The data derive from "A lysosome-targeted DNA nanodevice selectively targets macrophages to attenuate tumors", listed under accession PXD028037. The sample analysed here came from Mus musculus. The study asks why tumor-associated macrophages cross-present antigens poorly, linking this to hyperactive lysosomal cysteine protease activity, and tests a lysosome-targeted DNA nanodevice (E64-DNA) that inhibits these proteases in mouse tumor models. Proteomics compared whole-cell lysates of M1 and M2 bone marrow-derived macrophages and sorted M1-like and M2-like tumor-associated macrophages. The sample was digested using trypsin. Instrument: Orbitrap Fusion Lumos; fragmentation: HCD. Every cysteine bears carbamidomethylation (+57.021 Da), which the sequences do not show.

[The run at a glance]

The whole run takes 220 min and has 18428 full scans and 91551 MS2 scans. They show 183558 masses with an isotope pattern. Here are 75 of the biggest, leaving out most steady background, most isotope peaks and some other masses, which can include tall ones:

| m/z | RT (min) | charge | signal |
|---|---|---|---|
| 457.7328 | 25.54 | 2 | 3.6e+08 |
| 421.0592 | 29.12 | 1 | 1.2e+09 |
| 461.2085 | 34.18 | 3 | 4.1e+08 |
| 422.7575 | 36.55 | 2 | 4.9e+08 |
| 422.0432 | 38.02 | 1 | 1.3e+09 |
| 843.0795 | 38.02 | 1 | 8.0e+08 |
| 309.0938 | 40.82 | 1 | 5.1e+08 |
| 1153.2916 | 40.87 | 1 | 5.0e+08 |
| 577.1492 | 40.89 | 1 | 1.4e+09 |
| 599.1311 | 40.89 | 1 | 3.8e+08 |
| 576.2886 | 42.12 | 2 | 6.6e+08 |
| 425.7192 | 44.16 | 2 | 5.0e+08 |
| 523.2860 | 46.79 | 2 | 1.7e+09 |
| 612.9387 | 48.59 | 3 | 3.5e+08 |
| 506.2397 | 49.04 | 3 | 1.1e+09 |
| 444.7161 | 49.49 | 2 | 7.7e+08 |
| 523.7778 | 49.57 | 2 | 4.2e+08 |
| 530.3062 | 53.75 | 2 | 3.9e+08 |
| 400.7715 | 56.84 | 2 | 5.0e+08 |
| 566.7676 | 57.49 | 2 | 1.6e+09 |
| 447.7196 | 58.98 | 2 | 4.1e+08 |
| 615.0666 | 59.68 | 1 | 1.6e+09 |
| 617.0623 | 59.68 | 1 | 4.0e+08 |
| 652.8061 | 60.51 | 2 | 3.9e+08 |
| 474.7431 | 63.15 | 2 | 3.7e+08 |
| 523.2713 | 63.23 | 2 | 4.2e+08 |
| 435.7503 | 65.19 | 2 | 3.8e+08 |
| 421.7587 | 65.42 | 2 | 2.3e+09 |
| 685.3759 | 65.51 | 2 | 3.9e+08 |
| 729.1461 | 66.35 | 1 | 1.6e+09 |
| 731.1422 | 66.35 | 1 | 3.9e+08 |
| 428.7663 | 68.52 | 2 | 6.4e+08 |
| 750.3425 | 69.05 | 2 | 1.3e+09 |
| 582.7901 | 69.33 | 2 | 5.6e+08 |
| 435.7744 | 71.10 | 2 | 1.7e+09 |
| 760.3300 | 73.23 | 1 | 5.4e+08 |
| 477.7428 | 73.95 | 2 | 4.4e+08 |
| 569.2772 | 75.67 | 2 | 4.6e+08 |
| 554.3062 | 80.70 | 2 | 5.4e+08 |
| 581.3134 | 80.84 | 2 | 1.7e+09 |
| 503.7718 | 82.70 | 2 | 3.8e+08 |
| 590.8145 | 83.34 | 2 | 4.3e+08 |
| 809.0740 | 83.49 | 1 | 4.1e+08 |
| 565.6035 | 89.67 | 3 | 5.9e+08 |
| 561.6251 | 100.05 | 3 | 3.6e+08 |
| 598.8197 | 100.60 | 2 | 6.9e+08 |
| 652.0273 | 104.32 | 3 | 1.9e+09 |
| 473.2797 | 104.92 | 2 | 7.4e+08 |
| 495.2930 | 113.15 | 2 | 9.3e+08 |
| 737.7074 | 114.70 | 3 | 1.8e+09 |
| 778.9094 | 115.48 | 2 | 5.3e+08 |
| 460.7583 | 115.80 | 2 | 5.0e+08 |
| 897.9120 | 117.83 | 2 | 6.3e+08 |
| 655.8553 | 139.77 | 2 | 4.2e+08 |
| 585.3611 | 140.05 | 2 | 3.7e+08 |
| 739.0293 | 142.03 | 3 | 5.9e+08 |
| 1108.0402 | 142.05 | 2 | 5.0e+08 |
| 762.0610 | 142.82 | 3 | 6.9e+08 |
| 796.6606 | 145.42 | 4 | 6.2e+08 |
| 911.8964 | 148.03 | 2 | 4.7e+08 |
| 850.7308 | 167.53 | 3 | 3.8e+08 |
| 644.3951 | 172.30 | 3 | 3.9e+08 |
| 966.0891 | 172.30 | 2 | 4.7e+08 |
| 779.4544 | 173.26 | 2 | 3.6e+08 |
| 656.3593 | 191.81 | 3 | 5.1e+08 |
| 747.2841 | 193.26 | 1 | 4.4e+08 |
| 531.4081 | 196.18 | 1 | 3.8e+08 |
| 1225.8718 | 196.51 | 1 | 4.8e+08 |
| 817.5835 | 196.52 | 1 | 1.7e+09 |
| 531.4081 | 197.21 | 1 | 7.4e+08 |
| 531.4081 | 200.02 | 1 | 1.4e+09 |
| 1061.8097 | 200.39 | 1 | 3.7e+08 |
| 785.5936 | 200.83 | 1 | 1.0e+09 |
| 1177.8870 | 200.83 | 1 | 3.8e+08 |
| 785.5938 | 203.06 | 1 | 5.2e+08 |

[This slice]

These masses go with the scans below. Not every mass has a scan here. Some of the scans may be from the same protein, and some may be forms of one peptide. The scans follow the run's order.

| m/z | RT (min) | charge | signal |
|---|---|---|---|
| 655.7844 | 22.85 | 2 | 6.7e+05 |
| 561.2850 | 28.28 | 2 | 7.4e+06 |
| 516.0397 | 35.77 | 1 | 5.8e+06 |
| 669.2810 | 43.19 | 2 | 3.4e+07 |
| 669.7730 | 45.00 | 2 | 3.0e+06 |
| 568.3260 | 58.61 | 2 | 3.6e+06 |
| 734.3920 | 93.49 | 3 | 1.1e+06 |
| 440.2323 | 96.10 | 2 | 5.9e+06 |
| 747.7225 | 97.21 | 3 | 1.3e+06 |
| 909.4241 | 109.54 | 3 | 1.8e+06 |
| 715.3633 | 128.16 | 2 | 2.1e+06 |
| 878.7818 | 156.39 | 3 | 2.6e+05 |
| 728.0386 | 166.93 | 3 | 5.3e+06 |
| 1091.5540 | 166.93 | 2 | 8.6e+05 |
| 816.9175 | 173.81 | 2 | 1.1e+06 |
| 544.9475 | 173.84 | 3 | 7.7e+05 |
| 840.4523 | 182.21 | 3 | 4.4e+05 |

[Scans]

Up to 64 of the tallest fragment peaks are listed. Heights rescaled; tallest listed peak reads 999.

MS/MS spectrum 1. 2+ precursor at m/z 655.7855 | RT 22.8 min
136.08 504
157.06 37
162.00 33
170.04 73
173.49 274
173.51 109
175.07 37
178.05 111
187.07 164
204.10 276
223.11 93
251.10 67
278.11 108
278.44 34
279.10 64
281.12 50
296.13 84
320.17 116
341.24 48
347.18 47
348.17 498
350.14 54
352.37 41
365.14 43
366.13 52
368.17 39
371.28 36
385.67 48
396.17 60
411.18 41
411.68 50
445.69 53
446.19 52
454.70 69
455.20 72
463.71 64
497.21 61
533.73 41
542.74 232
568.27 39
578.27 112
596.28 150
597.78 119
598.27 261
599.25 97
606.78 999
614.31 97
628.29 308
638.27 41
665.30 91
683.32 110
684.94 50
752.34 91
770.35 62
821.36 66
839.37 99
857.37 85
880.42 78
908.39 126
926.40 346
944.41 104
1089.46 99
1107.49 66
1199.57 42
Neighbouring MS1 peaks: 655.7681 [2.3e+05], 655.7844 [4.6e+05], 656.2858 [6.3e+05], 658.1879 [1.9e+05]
Interpretation: TGHGGSVSSSSYNA (0.99)
Protein: 6-phosphogluconate dehydrogenase, decarboxylating (Pgd, Q9DCD0)
Explained peaks:
m/z 136.08: immonium Y
m/z 926.40: b11-H2O
m/z 204.10: y2
m/z 187.07: y2-NH3
m/z 596.28: b7
m/z 578.27: b7-H2O
m/z 683.32: b8
m/z 944.41: b11
m/z 839.37: b10-H2O
m/z 1089.46: b12-H2O
m/z 752.34: b9-H2O
m/z 665.30: b8-H2O
m/z 857.37: b10
m/z 296.13: b3
m/z 463.71: b11-H2O²⁺
m/z 770.35: b9
m/z 497.21: b6
m/z 350.14: y3-NH3
m/z 385.67: b9²⁺
m/z 365.14: int SYN

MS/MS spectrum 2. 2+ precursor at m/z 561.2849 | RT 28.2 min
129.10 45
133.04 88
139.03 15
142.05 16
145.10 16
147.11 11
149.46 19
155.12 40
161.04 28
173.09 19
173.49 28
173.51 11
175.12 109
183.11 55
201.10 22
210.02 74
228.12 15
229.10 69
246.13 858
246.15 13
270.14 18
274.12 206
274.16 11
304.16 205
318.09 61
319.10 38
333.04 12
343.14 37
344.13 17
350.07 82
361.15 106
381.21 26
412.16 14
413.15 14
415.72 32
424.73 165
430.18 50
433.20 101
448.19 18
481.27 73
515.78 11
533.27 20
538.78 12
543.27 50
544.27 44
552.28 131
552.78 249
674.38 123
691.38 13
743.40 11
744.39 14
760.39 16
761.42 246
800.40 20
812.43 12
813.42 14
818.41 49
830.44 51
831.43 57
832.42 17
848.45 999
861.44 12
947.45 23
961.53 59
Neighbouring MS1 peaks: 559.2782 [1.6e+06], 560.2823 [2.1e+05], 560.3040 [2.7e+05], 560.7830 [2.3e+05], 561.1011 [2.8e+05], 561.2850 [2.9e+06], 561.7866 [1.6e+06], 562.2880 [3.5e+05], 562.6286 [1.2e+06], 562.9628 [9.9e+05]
Interpretation: CLSSLKEER (0.99)
Protein: 6-phosphogluconate dehydrogenase, decarboxylating (Pgd, Q9DCD0)
Explained peaks:
m/z 848.45: y7
m/z 246.13: a2
m/z 552.78: precursor-NH3²⁺
m/z 761.42: y6
m/z 274.12: b2
m/z 304.16: y2
m/z 424.73: y7²⁺
m/z 552.28: precursor-H2O²⁺
m/z 674.38: y5
m/z 175.12: y1
m/z 361.15: b3
m/z 433.20: y3
m/z 133.04: a1
m/z 481.27: y8²⁺
m/z 961.53: y8
m/z 831.43: y7-NH3
m/z 830.44: y7-H2O
m/z 430.18: b4-H2O
m/z 818.41: b7
m/z 544.27: y4-NH3
m/z 343.14: b3-H2O
m/z 415.72: y7-H2O²⁺
m/z 381.21: y6²⁺
m/z 947.45: b8
m/z 800.40: b7-H2O
m/z 448.19: b4
m/z 744.39: y6-NH3
m/z 743.40: y6-H2O

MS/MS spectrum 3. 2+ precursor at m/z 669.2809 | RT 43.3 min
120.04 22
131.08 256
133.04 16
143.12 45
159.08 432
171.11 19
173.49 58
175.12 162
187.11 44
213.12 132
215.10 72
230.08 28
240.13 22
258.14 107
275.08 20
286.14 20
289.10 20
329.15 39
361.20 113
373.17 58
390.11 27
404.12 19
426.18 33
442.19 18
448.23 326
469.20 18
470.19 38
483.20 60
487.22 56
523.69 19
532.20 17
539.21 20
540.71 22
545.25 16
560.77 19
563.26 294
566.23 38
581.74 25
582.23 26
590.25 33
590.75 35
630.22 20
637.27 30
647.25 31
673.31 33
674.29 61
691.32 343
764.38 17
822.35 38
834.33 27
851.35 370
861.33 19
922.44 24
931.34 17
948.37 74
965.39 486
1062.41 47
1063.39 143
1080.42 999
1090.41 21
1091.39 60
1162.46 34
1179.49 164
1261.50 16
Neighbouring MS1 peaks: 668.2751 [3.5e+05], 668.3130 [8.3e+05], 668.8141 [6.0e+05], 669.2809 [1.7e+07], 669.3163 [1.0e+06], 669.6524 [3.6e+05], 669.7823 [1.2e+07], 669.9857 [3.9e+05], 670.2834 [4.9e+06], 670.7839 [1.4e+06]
Interpretation: SAVDNCQDSWR (0.99)
Protein: 6-phosphogluconate dehydrogenase, decarboxylating (Pgd, Q9DCD0)
Explained peaks:
m/z 1080.42: y8
m/z 965.39: y7
m/z 159.08: b2
m/z 851.35: y6
m/z 691.32: y5
m/z 448.23: y3
m/z 563.26: y4
m/z 131.08: a2
m/z 1179.49: y9
m/z 175.12: y1
m/z 1063.39: y8-NH3
m/z 361.20: y2
m/z 258.14: b3
m/z 948.37: y7-NH3
m/z 215.10: int VD
m/z 674.29: y5-NH3
m/z 483.20: y7²⁺
m/z 373.17: b4
m/z 487.22: b5
m/z 1062.41: y8-H2O
m/z 143.12: int AV-CO
m/z 187.11: int VD-CO
m/z 329.15: int VDN
m/z 470.19: b5-NH3
m/z 590.75: y9²⁺ M+1
m/z 1162.46: y9-NH3
m/z 426.18: y6²⁺
m/z 590.25: y9²⁺
m/z 673.31: y5-H2O
m/z 647.25: b6
m/z 230.08: int DN
m/z 390.11: int DNC
m/z 834.33: y6-NH3
m/z 582.23: y9-NH3²⁺ M+1
m/z 581.74: y9-NH3²⁺
m/z 240.13: b3-H2O
m/z 540.71: y8²⁺
m/z 275.08: int NC
m/z 630.22: b6-NH3
m/z 289.10: int CQ
m/z 286.14: int AVD
m/z 171.11: int AV
m/z 404.12: int CQD
m/z 469.20: b5-H2O
m/z 532.20: y8-NH3²⁺
m/z 133.04: immonium C(cam)
m/z 545.25: y4-H2O

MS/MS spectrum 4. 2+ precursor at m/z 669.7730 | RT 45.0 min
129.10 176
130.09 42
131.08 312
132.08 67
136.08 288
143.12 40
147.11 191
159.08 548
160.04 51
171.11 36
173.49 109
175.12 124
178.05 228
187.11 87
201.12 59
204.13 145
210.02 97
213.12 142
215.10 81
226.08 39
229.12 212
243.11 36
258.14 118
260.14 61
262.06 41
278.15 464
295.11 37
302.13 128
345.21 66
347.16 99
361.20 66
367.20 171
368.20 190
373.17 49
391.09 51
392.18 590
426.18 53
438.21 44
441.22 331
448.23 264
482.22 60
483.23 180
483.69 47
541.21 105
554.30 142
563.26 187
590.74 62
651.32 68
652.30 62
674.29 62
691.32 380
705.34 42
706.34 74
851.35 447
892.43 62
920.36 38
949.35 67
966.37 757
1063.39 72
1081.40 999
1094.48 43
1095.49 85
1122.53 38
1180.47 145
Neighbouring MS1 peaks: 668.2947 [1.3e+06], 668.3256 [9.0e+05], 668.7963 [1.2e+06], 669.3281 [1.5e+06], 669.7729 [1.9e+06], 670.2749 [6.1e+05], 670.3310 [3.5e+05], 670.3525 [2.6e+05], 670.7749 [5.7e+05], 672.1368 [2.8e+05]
Compared with scan 3, the neutral mass is about 0.98 Da heavier. The peaks in common include scan 3's b4, y1, y2, y3, y4, y5, y6 and y6²⁺. Shifted by that mass, divided by the ion's charge: that scan's y7 to 966.37, y7²⁺ to 483.69, y8 to 1081.40, y8²⁺ to 541.21, y9 to 1180.47.
Interpretation: SAVDN(deam)CQDSWR (0.99)
Protein: 6-phosphogluconate dehydrogenase, decarboxylating (Pgd, Q9DCD0)
Explained peaks:
m/z 1081.40: y8
m/z 966.37: y7
m/z 159.08: b2
m/z 851.35: y6
m/z 691.32: y5
m/z 131.08: a2
m/z 448.23: y3
m/z 563.26: y4
m/z 1180.47: y9
m/z 175.12: y1
m/z 258.14: b3
m/z 541.21: y8²⁺
m/z 187.11: int VD-CO
m/z 215.10: int VD
m/z 1063.39: y8-H2O
m/z 949.35: y7-NH3
m/z 361.20: y2
m/z 674.29: y5-NH3
m/z 590.74: y9²⁺
m/z 426.18: y6²⁺
m/z 391.09: int DN(deam)C
m/z 373.17: b4
m/z 483.69: y7²⁺
m/z 143.12: int AV-CO
m/z 171.11: int AV

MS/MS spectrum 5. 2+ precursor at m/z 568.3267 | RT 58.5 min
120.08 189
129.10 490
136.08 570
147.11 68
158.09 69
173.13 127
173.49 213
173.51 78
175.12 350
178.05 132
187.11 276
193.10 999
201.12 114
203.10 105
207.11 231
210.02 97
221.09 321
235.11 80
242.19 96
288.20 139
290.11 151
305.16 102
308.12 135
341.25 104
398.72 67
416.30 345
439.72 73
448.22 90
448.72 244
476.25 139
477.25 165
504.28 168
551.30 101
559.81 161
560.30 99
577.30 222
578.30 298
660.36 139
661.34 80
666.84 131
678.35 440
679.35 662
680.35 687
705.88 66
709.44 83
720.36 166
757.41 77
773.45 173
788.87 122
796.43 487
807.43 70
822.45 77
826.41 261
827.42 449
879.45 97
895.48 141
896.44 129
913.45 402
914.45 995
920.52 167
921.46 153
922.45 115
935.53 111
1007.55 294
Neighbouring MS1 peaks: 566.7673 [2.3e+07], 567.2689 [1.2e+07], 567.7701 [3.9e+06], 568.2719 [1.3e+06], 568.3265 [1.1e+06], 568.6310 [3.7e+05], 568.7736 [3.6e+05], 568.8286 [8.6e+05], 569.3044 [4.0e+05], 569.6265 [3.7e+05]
Interpretation: KSFLEDIRK (0.90)
Protein: 6-phosphogluconate dehydrogenase, decarboxylating (Pgd, Q9DCD0)
Explained peaks:
m/z 129.10: y1-H2O
m/z 416.30: y3
m/z 1007.55: y8
m/z 120.08: immonium F
m/z 773.45: y6
m/z 504.28: y8²⁺
m/z 920.52: y7
m/z 720.36: b6
m/z 559.81: precursor-NH3²⁺
m/z 660.36: y5
m/z 147.11: y1
Likely also present: GYSFTTTAER, 2+, precursor 566.77. Ions: y1 175.12, b2 221.09, b3 308.12, y4 476.25, y5 577.30, y6 678.35

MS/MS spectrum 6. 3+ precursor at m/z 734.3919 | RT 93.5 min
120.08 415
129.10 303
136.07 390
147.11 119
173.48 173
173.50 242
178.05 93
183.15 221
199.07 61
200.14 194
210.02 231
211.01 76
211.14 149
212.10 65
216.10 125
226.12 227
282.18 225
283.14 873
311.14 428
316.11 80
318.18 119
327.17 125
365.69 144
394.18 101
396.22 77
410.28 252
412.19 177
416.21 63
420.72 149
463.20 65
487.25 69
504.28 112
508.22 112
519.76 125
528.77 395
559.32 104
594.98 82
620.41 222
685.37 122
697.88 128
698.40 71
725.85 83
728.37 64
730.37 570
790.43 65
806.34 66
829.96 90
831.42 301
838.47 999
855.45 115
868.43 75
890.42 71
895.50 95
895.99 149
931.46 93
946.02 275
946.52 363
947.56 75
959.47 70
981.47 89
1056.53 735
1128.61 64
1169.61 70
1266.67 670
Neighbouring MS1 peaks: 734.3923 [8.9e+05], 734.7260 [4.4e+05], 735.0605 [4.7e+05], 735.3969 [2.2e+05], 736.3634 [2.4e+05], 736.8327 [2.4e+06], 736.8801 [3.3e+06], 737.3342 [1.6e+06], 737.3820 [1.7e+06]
Interpretation: FYTNPIAKPIPQTPESVGNK (0.99)
Protein: Nuclear pore complex protein Nup98-Nup96 (Nup98, Q6PFD9)
Explained peaks:
m/z 838.47: y16²⁺
m/z 283.14: a2
m/z 1056.53: y10
m/z 1266.67: y12
m/z 730.37: y7
m/z 311.14: b2
m/z 120.08: immonium F
m/z 528.77: y10²⁺
m/z 136.07: immonium Y
m/z 946.52: y18²⁺ M+1
m/z 129.10: y1-H2O
m/z 831.42: y8
m/z 946.02: y18²⁺
m/z 410.28: int PIAK
m/z 226.12: int PQ
m/z 282.18: int PIA
m/z 620.41: int PIAKPI
m/z 183.15: int PI-CO
m/z 200.14: int AK
m/z 412.19: b3
m/z 211.14: int PI
m/z 895.99: y17²⁺ M+1
m/z 365.69: y7²⁺
m/z 697.88: y13²⁺
m/z 327.17: int PQT
m/z 216.10: int TN
m/z 519.76: y10-H2O²⁺
m/z 685.37: y19³⁺
m/z 318.18: y3
m/z 147.11: y1
m/z 504.28: y5
m/z 508.22: b4-H2O
m/z 394.18: b3-H2O
m/z 895.50: y17²⁺
m/z 829.96: y16-NH3²⁺
m/z 396.22: int NPIA
m/z 1169.61: y11
m/z 959.47: y9
m/z 487.25: y5-NH3
m/z 212.10: int NP
m/z 1128.61: b10-NH3
m/z 416.21: y8²⁺

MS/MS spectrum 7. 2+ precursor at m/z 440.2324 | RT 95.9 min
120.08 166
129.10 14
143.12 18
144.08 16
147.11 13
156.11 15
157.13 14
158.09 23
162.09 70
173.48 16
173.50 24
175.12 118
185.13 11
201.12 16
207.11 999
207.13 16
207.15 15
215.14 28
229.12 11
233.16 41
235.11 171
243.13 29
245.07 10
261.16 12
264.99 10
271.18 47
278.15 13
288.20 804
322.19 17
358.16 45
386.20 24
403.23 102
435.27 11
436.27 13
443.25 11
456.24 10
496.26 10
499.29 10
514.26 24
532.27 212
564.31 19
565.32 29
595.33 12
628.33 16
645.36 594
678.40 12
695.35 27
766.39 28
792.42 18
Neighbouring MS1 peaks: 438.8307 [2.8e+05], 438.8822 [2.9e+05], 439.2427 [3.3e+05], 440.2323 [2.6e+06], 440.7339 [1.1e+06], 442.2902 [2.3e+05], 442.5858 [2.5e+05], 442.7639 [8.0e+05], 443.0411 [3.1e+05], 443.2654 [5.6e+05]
Interpretation: SFLEDIR (0.99)
Protein: 6-phosphogluconate dehydrogenase, decarboxylating (Pgd, Q9DCD0)
Explained peaks:
m/z 207.11: a2
m/z 288.20: y2
m/z 645.36: y5
m/z 532.27: y4
m/z 235.11: b2
m/z 120.08: immonium F
m/z 175.12: y1
m/z 403.23: y3
m/z 271.18: y2-NH3
m/z 358.16: int LED
m/z 233.16: int FL-CO
m/z 243.13: int LE
m/z 215.14: int LE-CO
m/z 386.20: y3-NH3
m/z 514.26: y4-H2O
m/z 158.09: y1-NH3
m/z 792.42: y6
m/z 628.33: y5-NH3
m/z 201.12: int DI-CO
m/z 261.16: int FL
m/z 229.12: int DI
m/z 245.07: int ED

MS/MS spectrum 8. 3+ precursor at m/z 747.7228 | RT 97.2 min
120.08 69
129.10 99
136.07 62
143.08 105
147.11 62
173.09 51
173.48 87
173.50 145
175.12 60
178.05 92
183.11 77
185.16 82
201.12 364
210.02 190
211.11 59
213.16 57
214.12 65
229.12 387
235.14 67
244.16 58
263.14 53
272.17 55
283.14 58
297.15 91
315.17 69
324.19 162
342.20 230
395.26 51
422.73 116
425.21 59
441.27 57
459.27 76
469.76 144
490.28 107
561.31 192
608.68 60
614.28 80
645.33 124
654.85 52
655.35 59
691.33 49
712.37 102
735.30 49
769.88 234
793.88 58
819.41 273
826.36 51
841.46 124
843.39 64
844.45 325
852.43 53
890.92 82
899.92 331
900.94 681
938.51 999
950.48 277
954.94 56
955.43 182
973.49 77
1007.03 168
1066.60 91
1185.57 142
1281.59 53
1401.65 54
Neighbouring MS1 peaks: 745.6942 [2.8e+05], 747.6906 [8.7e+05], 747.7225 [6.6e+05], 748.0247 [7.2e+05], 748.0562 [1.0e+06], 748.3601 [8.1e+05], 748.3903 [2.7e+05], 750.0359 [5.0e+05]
Interpretation: EVIVYVDDNQKPPVGEGLNR (0.99)
Protein: Nuclear pore complex protein Nup98-Nup96 (Nup98, Q6PFD9)
Explained peaks:
m/z 938.51: y9
m/z 900.94: y16²⁺
m/z 229.12: b2
m/z 201.12: a2
m/z 950.48: y17²⁺
m/z 819.41: y15²⁺
m/z 769.88: y14²⁺
m/z 342.20: b3
m/z 1007.03: y18²⁺
m/z 324.19: b3-H2O
m/z 469.76: y9²⁺
m/z 841.46: y8
m/z 645.33: y6
m/z 712.37: y13²⁺
m/z 1066.60: y10
m/z 185.16: int VI-CO
m/z 459.27: y4
m/z 235.14: int VY-CO
m/z 136.07: immonium Y
m/z 175.12: y1
m/z 655.35: y12²⁺ M+1
m/z 211.11: b2-H2O
m/z 213.16: int VI
m/z 441.27: b4
m/z 263.14: int VY
m/z 654.85: y12²⁺
Likely also present: AAATQPDGKDTPDEPWAFPAR, 3+, precursor 747.69. Ions: b2 143.08, b3 214.12, b4 315.17, y4 490.28, y5 561.31, y7 844.45, y8 973.49, y10 1185.57, y12 1401.65

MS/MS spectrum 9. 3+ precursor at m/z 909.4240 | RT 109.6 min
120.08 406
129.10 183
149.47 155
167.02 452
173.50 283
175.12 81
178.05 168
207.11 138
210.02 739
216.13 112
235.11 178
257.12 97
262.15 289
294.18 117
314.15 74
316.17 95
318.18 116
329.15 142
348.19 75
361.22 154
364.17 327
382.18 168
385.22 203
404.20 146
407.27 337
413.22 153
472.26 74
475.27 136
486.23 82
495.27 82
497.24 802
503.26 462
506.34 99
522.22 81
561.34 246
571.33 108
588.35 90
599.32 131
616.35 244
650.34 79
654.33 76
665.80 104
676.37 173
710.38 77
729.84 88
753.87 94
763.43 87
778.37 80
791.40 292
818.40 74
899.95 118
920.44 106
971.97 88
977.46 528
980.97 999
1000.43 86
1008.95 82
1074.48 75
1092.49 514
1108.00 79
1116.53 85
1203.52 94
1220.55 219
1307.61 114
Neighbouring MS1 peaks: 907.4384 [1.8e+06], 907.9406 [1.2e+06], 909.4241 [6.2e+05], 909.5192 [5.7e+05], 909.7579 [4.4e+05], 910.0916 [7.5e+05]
Interpretation: FSFLSKPVDENNQQDGEDDSLVSR (0.99)
Protein: Nuclear pore complex protein Nup98-Nup96 (Nup98, Q6PFD9)
Explained peaks:
m/z 977.46: y9
m/z 1092.49: y10
m/z 120.08: immonium F
m/z 364.17: b3-H2O
m/z 791.40: y7
m/z 262.15: y2
m/z 561.34: y5
m/z 1220.55: y11
m/z 235.11: b2
m/z 676.37: y6
m/z 382.18: b3
m/z 361.22: y3
m/z 207.11: a2
m/z 920.44: y8
m/z 665.80: y12-H2O²⁺
m/z 1203.52: y11-NH3
m/z 753.87: b13²⁺
m/z 1000.43: y18-NH3²⁺
m/z 495.27: b4
m/z 1008.95: y18²⁺
m/z 175.12: y1
m/z 1108.00: y20-NH3²⁺
m/z 710.38: b6
m/z 1074.48: y10-H2O
m/z 348.19: int SFL

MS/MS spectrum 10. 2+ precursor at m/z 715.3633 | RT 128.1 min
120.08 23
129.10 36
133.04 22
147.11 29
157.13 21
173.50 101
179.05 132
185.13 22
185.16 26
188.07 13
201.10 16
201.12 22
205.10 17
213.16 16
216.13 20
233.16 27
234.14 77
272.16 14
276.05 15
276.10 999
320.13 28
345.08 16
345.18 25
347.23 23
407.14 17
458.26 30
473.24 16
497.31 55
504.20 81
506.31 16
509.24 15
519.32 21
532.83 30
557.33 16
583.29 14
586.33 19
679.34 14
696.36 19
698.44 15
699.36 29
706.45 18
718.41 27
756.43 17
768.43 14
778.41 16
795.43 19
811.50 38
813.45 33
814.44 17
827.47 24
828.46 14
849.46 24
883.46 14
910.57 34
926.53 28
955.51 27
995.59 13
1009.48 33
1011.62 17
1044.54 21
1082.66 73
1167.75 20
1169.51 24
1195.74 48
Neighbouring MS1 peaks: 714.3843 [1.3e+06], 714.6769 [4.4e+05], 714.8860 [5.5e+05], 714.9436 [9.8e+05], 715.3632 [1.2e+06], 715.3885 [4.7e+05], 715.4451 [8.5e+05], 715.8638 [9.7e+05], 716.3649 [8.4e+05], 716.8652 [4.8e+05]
Interpretation: VISTGVQAGIPMPC (0.99)
Protein: 6-phosphogluconate dehydrogenase, decarboxylating (Pgd, Q9DCD0)
Explained peaks:
m/z 276.10: y2
m/z 179.05: y1
m/z 504.20: y4
m/z 813.45: b9
m/z 458.26: b5
m/z 926.53: b10
m/z 185.16: a2
m/z 345.18: int STGV
m/z 133.04: immonium C(cam)
m/z 201.12: int IS
m/z 795.43: b9-H2O
m/z 756.43: b8
m/z 407.14: y3
m/z 213.16: b2
m/z 557.33: b6

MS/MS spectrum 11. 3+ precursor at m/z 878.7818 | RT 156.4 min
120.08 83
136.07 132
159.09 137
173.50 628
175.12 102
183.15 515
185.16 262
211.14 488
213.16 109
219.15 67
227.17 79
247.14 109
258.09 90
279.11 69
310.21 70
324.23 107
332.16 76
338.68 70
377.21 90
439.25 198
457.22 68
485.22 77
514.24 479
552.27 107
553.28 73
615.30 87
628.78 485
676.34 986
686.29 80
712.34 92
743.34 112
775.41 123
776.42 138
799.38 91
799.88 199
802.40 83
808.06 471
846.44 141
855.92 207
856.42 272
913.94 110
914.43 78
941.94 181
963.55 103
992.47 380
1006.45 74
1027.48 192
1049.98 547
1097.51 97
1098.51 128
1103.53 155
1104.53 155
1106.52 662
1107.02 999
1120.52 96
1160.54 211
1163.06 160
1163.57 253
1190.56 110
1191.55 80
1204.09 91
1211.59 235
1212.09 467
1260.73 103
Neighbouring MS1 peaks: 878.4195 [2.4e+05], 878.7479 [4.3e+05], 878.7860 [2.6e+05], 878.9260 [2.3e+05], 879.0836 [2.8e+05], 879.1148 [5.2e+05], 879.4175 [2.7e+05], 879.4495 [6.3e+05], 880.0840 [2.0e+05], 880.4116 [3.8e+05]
Interpretation: LVPLLDTGDIIIDGGN(deam)SEYRDTTR (0.98)
Protein: 6-phosphogluconate dehydrogenase, decarboxylating (Pgd, Q9DCD0)
Explained peaks:
m/z 1107.02: y20²⁺ M+1
m/z 1106.52: y20²⁺
m/z 1049.98: y19²⁺
m/z 628.78: y11²⁺
m/z 514.24: y8²⁺
m/z 808.06: y22³⁺
m/z 1212.09: y22²⁺ M+1
m/z 992.47: y18²⁺
m/z 856.42: y15²⁺ M+1
m/z 185.16: a2
m/z 1163.57: y21²⁺ M+1
m/z 1211.59: y22²⁺
m/z 855.92: y15²⁺
m/z 439.25: int PLLD
m/z 1027.48: y8
m/z 941.94: y17²⁺
m/z 1163.06: y21²⁺
m/z 136.07: immonium Y
m/z 213.16: b2
m/z 324.23: int PLL
m/z 175.12: y1
m/z 1097.51: y20-H2O²⁺
m/z 799.38: y14²⁺
m/z 377.21: y3
m/z 686.29: y12²⁺
m/z 310.21: b3

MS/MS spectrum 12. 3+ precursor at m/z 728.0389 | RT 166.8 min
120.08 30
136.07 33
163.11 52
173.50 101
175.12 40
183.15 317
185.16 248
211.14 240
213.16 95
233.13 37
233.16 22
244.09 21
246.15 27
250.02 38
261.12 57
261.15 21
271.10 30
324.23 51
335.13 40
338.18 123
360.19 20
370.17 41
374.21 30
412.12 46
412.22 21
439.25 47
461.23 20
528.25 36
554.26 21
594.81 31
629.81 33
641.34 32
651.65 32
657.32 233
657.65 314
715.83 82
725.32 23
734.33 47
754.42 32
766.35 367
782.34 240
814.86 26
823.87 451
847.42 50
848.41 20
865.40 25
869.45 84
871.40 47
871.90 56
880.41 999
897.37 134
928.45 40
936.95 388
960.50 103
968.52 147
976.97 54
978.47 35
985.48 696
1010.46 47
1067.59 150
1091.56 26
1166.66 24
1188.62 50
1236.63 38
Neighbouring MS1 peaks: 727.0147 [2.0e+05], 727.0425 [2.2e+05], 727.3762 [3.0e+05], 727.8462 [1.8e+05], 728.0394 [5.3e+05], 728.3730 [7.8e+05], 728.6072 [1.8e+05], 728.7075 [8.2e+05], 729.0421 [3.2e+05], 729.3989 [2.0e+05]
Relative to scan 11, this peptide measures about 452.23 Da lighter. Shared peaks include that scan's b2 and y1. Shifted by that mass, divided by the ion's charge: that scan's y17²⁺ to 715.83 (y13²⁺ here), y18²⁺ to 766.35 (y14²⁺ here), y19²⁺ to 823.87 (y15²⁺ here), y20²⁺ to 880.41 (y16²⁺ here), y21²⁺ to 936.95 (y17²⁺ here).
Interpretation: LVPLLDTGDIIIDGGNSEYR with a sodium ion in place of a proton (+21.982 Da); the site is not settled (0.90)
Protein: 6-phosphogluconate dehydrogenase, decarboxylating (Pgd, Q9DCD0)
Explained peaks:
m/z 880.41: y16²⁺
m/z 985.48: y18²⁺
m/z 823.87: y15²⁺
m/z 936.95: y17²⁺
m/z 766.35: y14²⁺
m/z 183.15: int PL-CO
m/z 657.65: y18³⁺ M+1
m/z 185.16: a2
m/z 782.34: y7
m/z 211.14: int PL
m/z 657.32: y18³⁺
m/z 897.37: y8
m/z 338.18: y2
m/z 213.16: b2
m/z 715.83: y13²⁺
m/z 871.90: y16-NH3²⁺
m/z 976.97: y18-NH3²⁺
m/z 324.23: int PLL
m/z 871.40: y16-H2O²⁺
m/z 1010.46: y9
m/z 439.25: int PLLD
m/z 928.45: y17-NH3²⁺
m/z 175.12: y1
m/z 1236.63: y11
m/z 136.07: immonium Y
m/z 814.86: y15-H2O²⁺
m/z 1091.56: precursor²⁺
m/z 725.32: y6
m/z 554.26: y4

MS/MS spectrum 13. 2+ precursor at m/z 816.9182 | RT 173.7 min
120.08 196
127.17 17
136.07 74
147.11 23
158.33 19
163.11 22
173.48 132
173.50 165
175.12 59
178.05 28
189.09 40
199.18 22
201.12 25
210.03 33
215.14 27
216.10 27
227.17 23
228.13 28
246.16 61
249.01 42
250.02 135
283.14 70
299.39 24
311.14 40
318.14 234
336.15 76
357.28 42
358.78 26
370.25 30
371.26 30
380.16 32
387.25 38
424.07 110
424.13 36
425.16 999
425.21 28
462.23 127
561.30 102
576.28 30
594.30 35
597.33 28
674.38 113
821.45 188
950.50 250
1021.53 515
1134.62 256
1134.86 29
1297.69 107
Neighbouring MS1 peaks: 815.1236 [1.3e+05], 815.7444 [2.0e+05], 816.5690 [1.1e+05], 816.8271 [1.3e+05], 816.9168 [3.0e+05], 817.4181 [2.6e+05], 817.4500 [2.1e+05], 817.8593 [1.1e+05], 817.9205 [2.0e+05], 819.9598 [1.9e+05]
Interpretation: TSFYLAEFLVSEAR (0.99)
Protein: Gamma-glutamyl hydrolase (Ggh, Q9Z0L8)
Explained peaks:
m/z 1021.53: y9
m/z 1134.62: y10
m/z 950.50: y8
m/z 318.14: b3-H2O
m/z 120.08: immonium F
m/z 821.45: y7
m/z 462.23: y4
m/z 674.38: y6
m/z 1297.69: y11
m/z 561.30: y5
m/z 336.15: b3
m/z 136.07: immonium Y
m/z 283.14: int FY-CO
m/z 246.16: y2
m/z 175.12: y1
m/z 189.09: b2
m/z 311.14: int FY
m/z 594.30: b5-H2O

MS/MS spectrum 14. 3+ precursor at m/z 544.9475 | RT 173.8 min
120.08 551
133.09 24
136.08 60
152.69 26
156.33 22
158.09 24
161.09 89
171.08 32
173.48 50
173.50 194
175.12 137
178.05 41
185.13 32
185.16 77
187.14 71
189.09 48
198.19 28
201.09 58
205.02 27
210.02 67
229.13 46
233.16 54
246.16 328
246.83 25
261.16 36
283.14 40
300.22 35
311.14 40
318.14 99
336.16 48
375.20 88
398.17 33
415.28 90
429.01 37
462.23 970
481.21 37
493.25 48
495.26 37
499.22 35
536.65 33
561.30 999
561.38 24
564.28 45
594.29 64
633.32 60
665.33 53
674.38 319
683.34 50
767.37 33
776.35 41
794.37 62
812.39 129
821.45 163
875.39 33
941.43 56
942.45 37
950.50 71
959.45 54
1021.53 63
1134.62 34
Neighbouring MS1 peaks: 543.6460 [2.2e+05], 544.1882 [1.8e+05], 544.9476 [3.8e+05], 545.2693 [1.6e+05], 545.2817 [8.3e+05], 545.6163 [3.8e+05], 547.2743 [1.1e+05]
The same neutral mass as scan 13, at another charge and at about the same time. Recurring here: scan 13's y2, y4, y5, y6, y7, y8, y9 and y10.
Interpretation: TSFYLAEFLVSEAR (0.99)
Protein: Gamma-glutamyl hydrolase (Ggh, Q9Z0L8)
Explained peaks:
m/z 561.30: y5
m/z 462.23: y4
m/z 120.08: immonium F
m/z 246.16: y2
m/z 674.38: y6
m/z 821.45: y7
m/z 175.12: y1
m/z 812.39: b7
m/z 318.14: b3-H2O
m/z 161.09: a2
m/z 375.20: y3
m/z 950.50: y8
m/z 594.29: b5-H2O
m/z 1021.53: y9
m/z 794.37: b7-H2O
m/z 136.08: immonium Y
m/z 201.09: int AE
m/z 941.43: b8-H2O
m/z 233.16: int FL-CO
m/z 959.45: b8
m/z 665.33: b6-H2O
m/z 683.34: b6
m/z 189.09: b2
m/z 336.16: b3
m/z 229.13: y2-NH3
m/z 283.14: int FY-CO
m/z 311.14: int FY
m/z 481.21: b4-H2O
m/z 495.26: int FYLA
m/z 261.16: int FL
m/z 499.22: b4
m/z 1134.62: y10
m/z 171.08: b2-H2O
m/z 185.13: int LA
m/z 158.09: y1-NH3

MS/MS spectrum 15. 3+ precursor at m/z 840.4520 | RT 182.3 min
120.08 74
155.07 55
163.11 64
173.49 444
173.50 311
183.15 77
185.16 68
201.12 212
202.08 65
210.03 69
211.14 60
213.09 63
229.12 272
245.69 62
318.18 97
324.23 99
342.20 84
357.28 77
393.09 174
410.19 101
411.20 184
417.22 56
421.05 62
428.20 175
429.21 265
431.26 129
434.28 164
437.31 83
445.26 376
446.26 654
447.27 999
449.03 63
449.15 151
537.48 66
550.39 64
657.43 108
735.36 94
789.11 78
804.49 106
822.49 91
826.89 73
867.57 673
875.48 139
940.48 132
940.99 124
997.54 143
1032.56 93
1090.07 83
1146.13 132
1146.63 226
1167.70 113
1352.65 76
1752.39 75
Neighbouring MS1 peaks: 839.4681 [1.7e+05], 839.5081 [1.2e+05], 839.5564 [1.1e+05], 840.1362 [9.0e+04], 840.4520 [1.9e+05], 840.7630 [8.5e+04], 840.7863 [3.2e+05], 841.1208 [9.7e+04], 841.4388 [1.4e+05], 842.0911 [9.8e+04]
Interpretation: VELNALMTDETISNVPILILGNK plus a sodium ion in place of a proton (+21.982 Da), site not determined (0.40)
Protein: Small COPII coat GTPase SAR1A (Sar1a, P36536), if the peptide is right
Explained peaks:
m/z 867.57: y8
m/z 229.12: b2
m/z 1146.63: y21²⁺ M+1
m/z 201.12: a2
m/z 434.28: y8²⁺
m/z 940.48: y17²⁺
m/z 1146.13: y21²⁺
m/z 431.26: y4
m/z 1167.70: y11
m/z 657.43: y6
m/z 324.23: int PIL
m/z 318.18: y3
m/z 1032.56: y19²⁺
m/z 342.20: b3
m/z 437.31: int PILI
m/z 1352.65: b12

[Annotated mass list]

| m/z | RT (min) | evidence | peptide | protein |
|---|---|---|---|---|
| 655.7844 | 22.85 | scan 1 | TGHGGSVSSSSYNA | Pgd |
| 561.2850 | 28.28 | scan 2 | CLSSLKEER | Pgd |
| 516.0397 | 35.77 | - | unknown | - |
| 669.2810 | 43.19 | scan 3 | SAVDNCQDSWR | Pgd |
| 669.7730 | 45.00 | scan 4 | SAVDN(deam)CQDSWR | Pgd |
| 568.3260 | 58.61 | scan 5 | KSFLEDIRK | Pgd |
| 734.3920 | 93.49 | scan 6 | FYTNPIAKPIPQTPESVGNK | Nup98 |
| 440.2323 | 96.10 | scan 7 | SFLEDIR | Pgd |
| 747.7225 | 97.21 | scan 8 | EVIVYVDDNQKPPVGEGLNR | Nup98 |
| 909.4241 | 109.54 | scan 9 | FSFLSKPVDENNQQDGEDDSLVSR | Nup98 |
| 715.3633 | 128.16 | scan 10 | VISTGVQAGIPMPC | Pgd |
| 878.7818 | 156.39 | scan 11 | LVPLLDTGDIIIDGGN(deam)SEYRDTTR | Pgd |
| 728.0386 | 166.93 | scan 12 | LVPLLDTGDIIIDGGNSEYR and a sodium ion in place of a proton (+21.982 Da), position not fixed by the fragments | Pgd |
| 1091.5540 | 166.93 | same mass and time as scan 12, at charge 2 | LVPLLDTGDIIIDGGNSEYR with a sodium ion in place of a proton (+21.982 Da) (unlocalised) | Pgd |
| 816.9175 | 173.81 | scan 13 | TSFYLAEFLVSEAR | Ggh |
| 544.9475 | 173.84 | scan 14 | TSFYLAEFLVSEAR | Ggh |
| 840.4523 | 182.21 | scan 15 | VELNALMTDETISNVPILILGNK plus a sodium ion in place of a proton (+21.982 Da), site not determined (only a guess) | Sar1a, if the peptide is right |

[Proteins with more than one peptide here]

- Scans 1, 2, 3, 4, 5, 7, 10, 11 and 12: 8 peptides of 6-phosphogluconate dehydrogenase, decarboxylating (Pgd, Q9DCD0). These scans cover residues 88-111, 289-297, 317-325, 397-407, 409-422 and 470-483 of its 483 residues.
- Scans 6, 8 and 9: 3 peptides of Nuclear pore complex protein Nup98-Nup96 (Nup98, Q6PFD9). These scans cover residues 634-677 and 798-817 of its 1816 residues.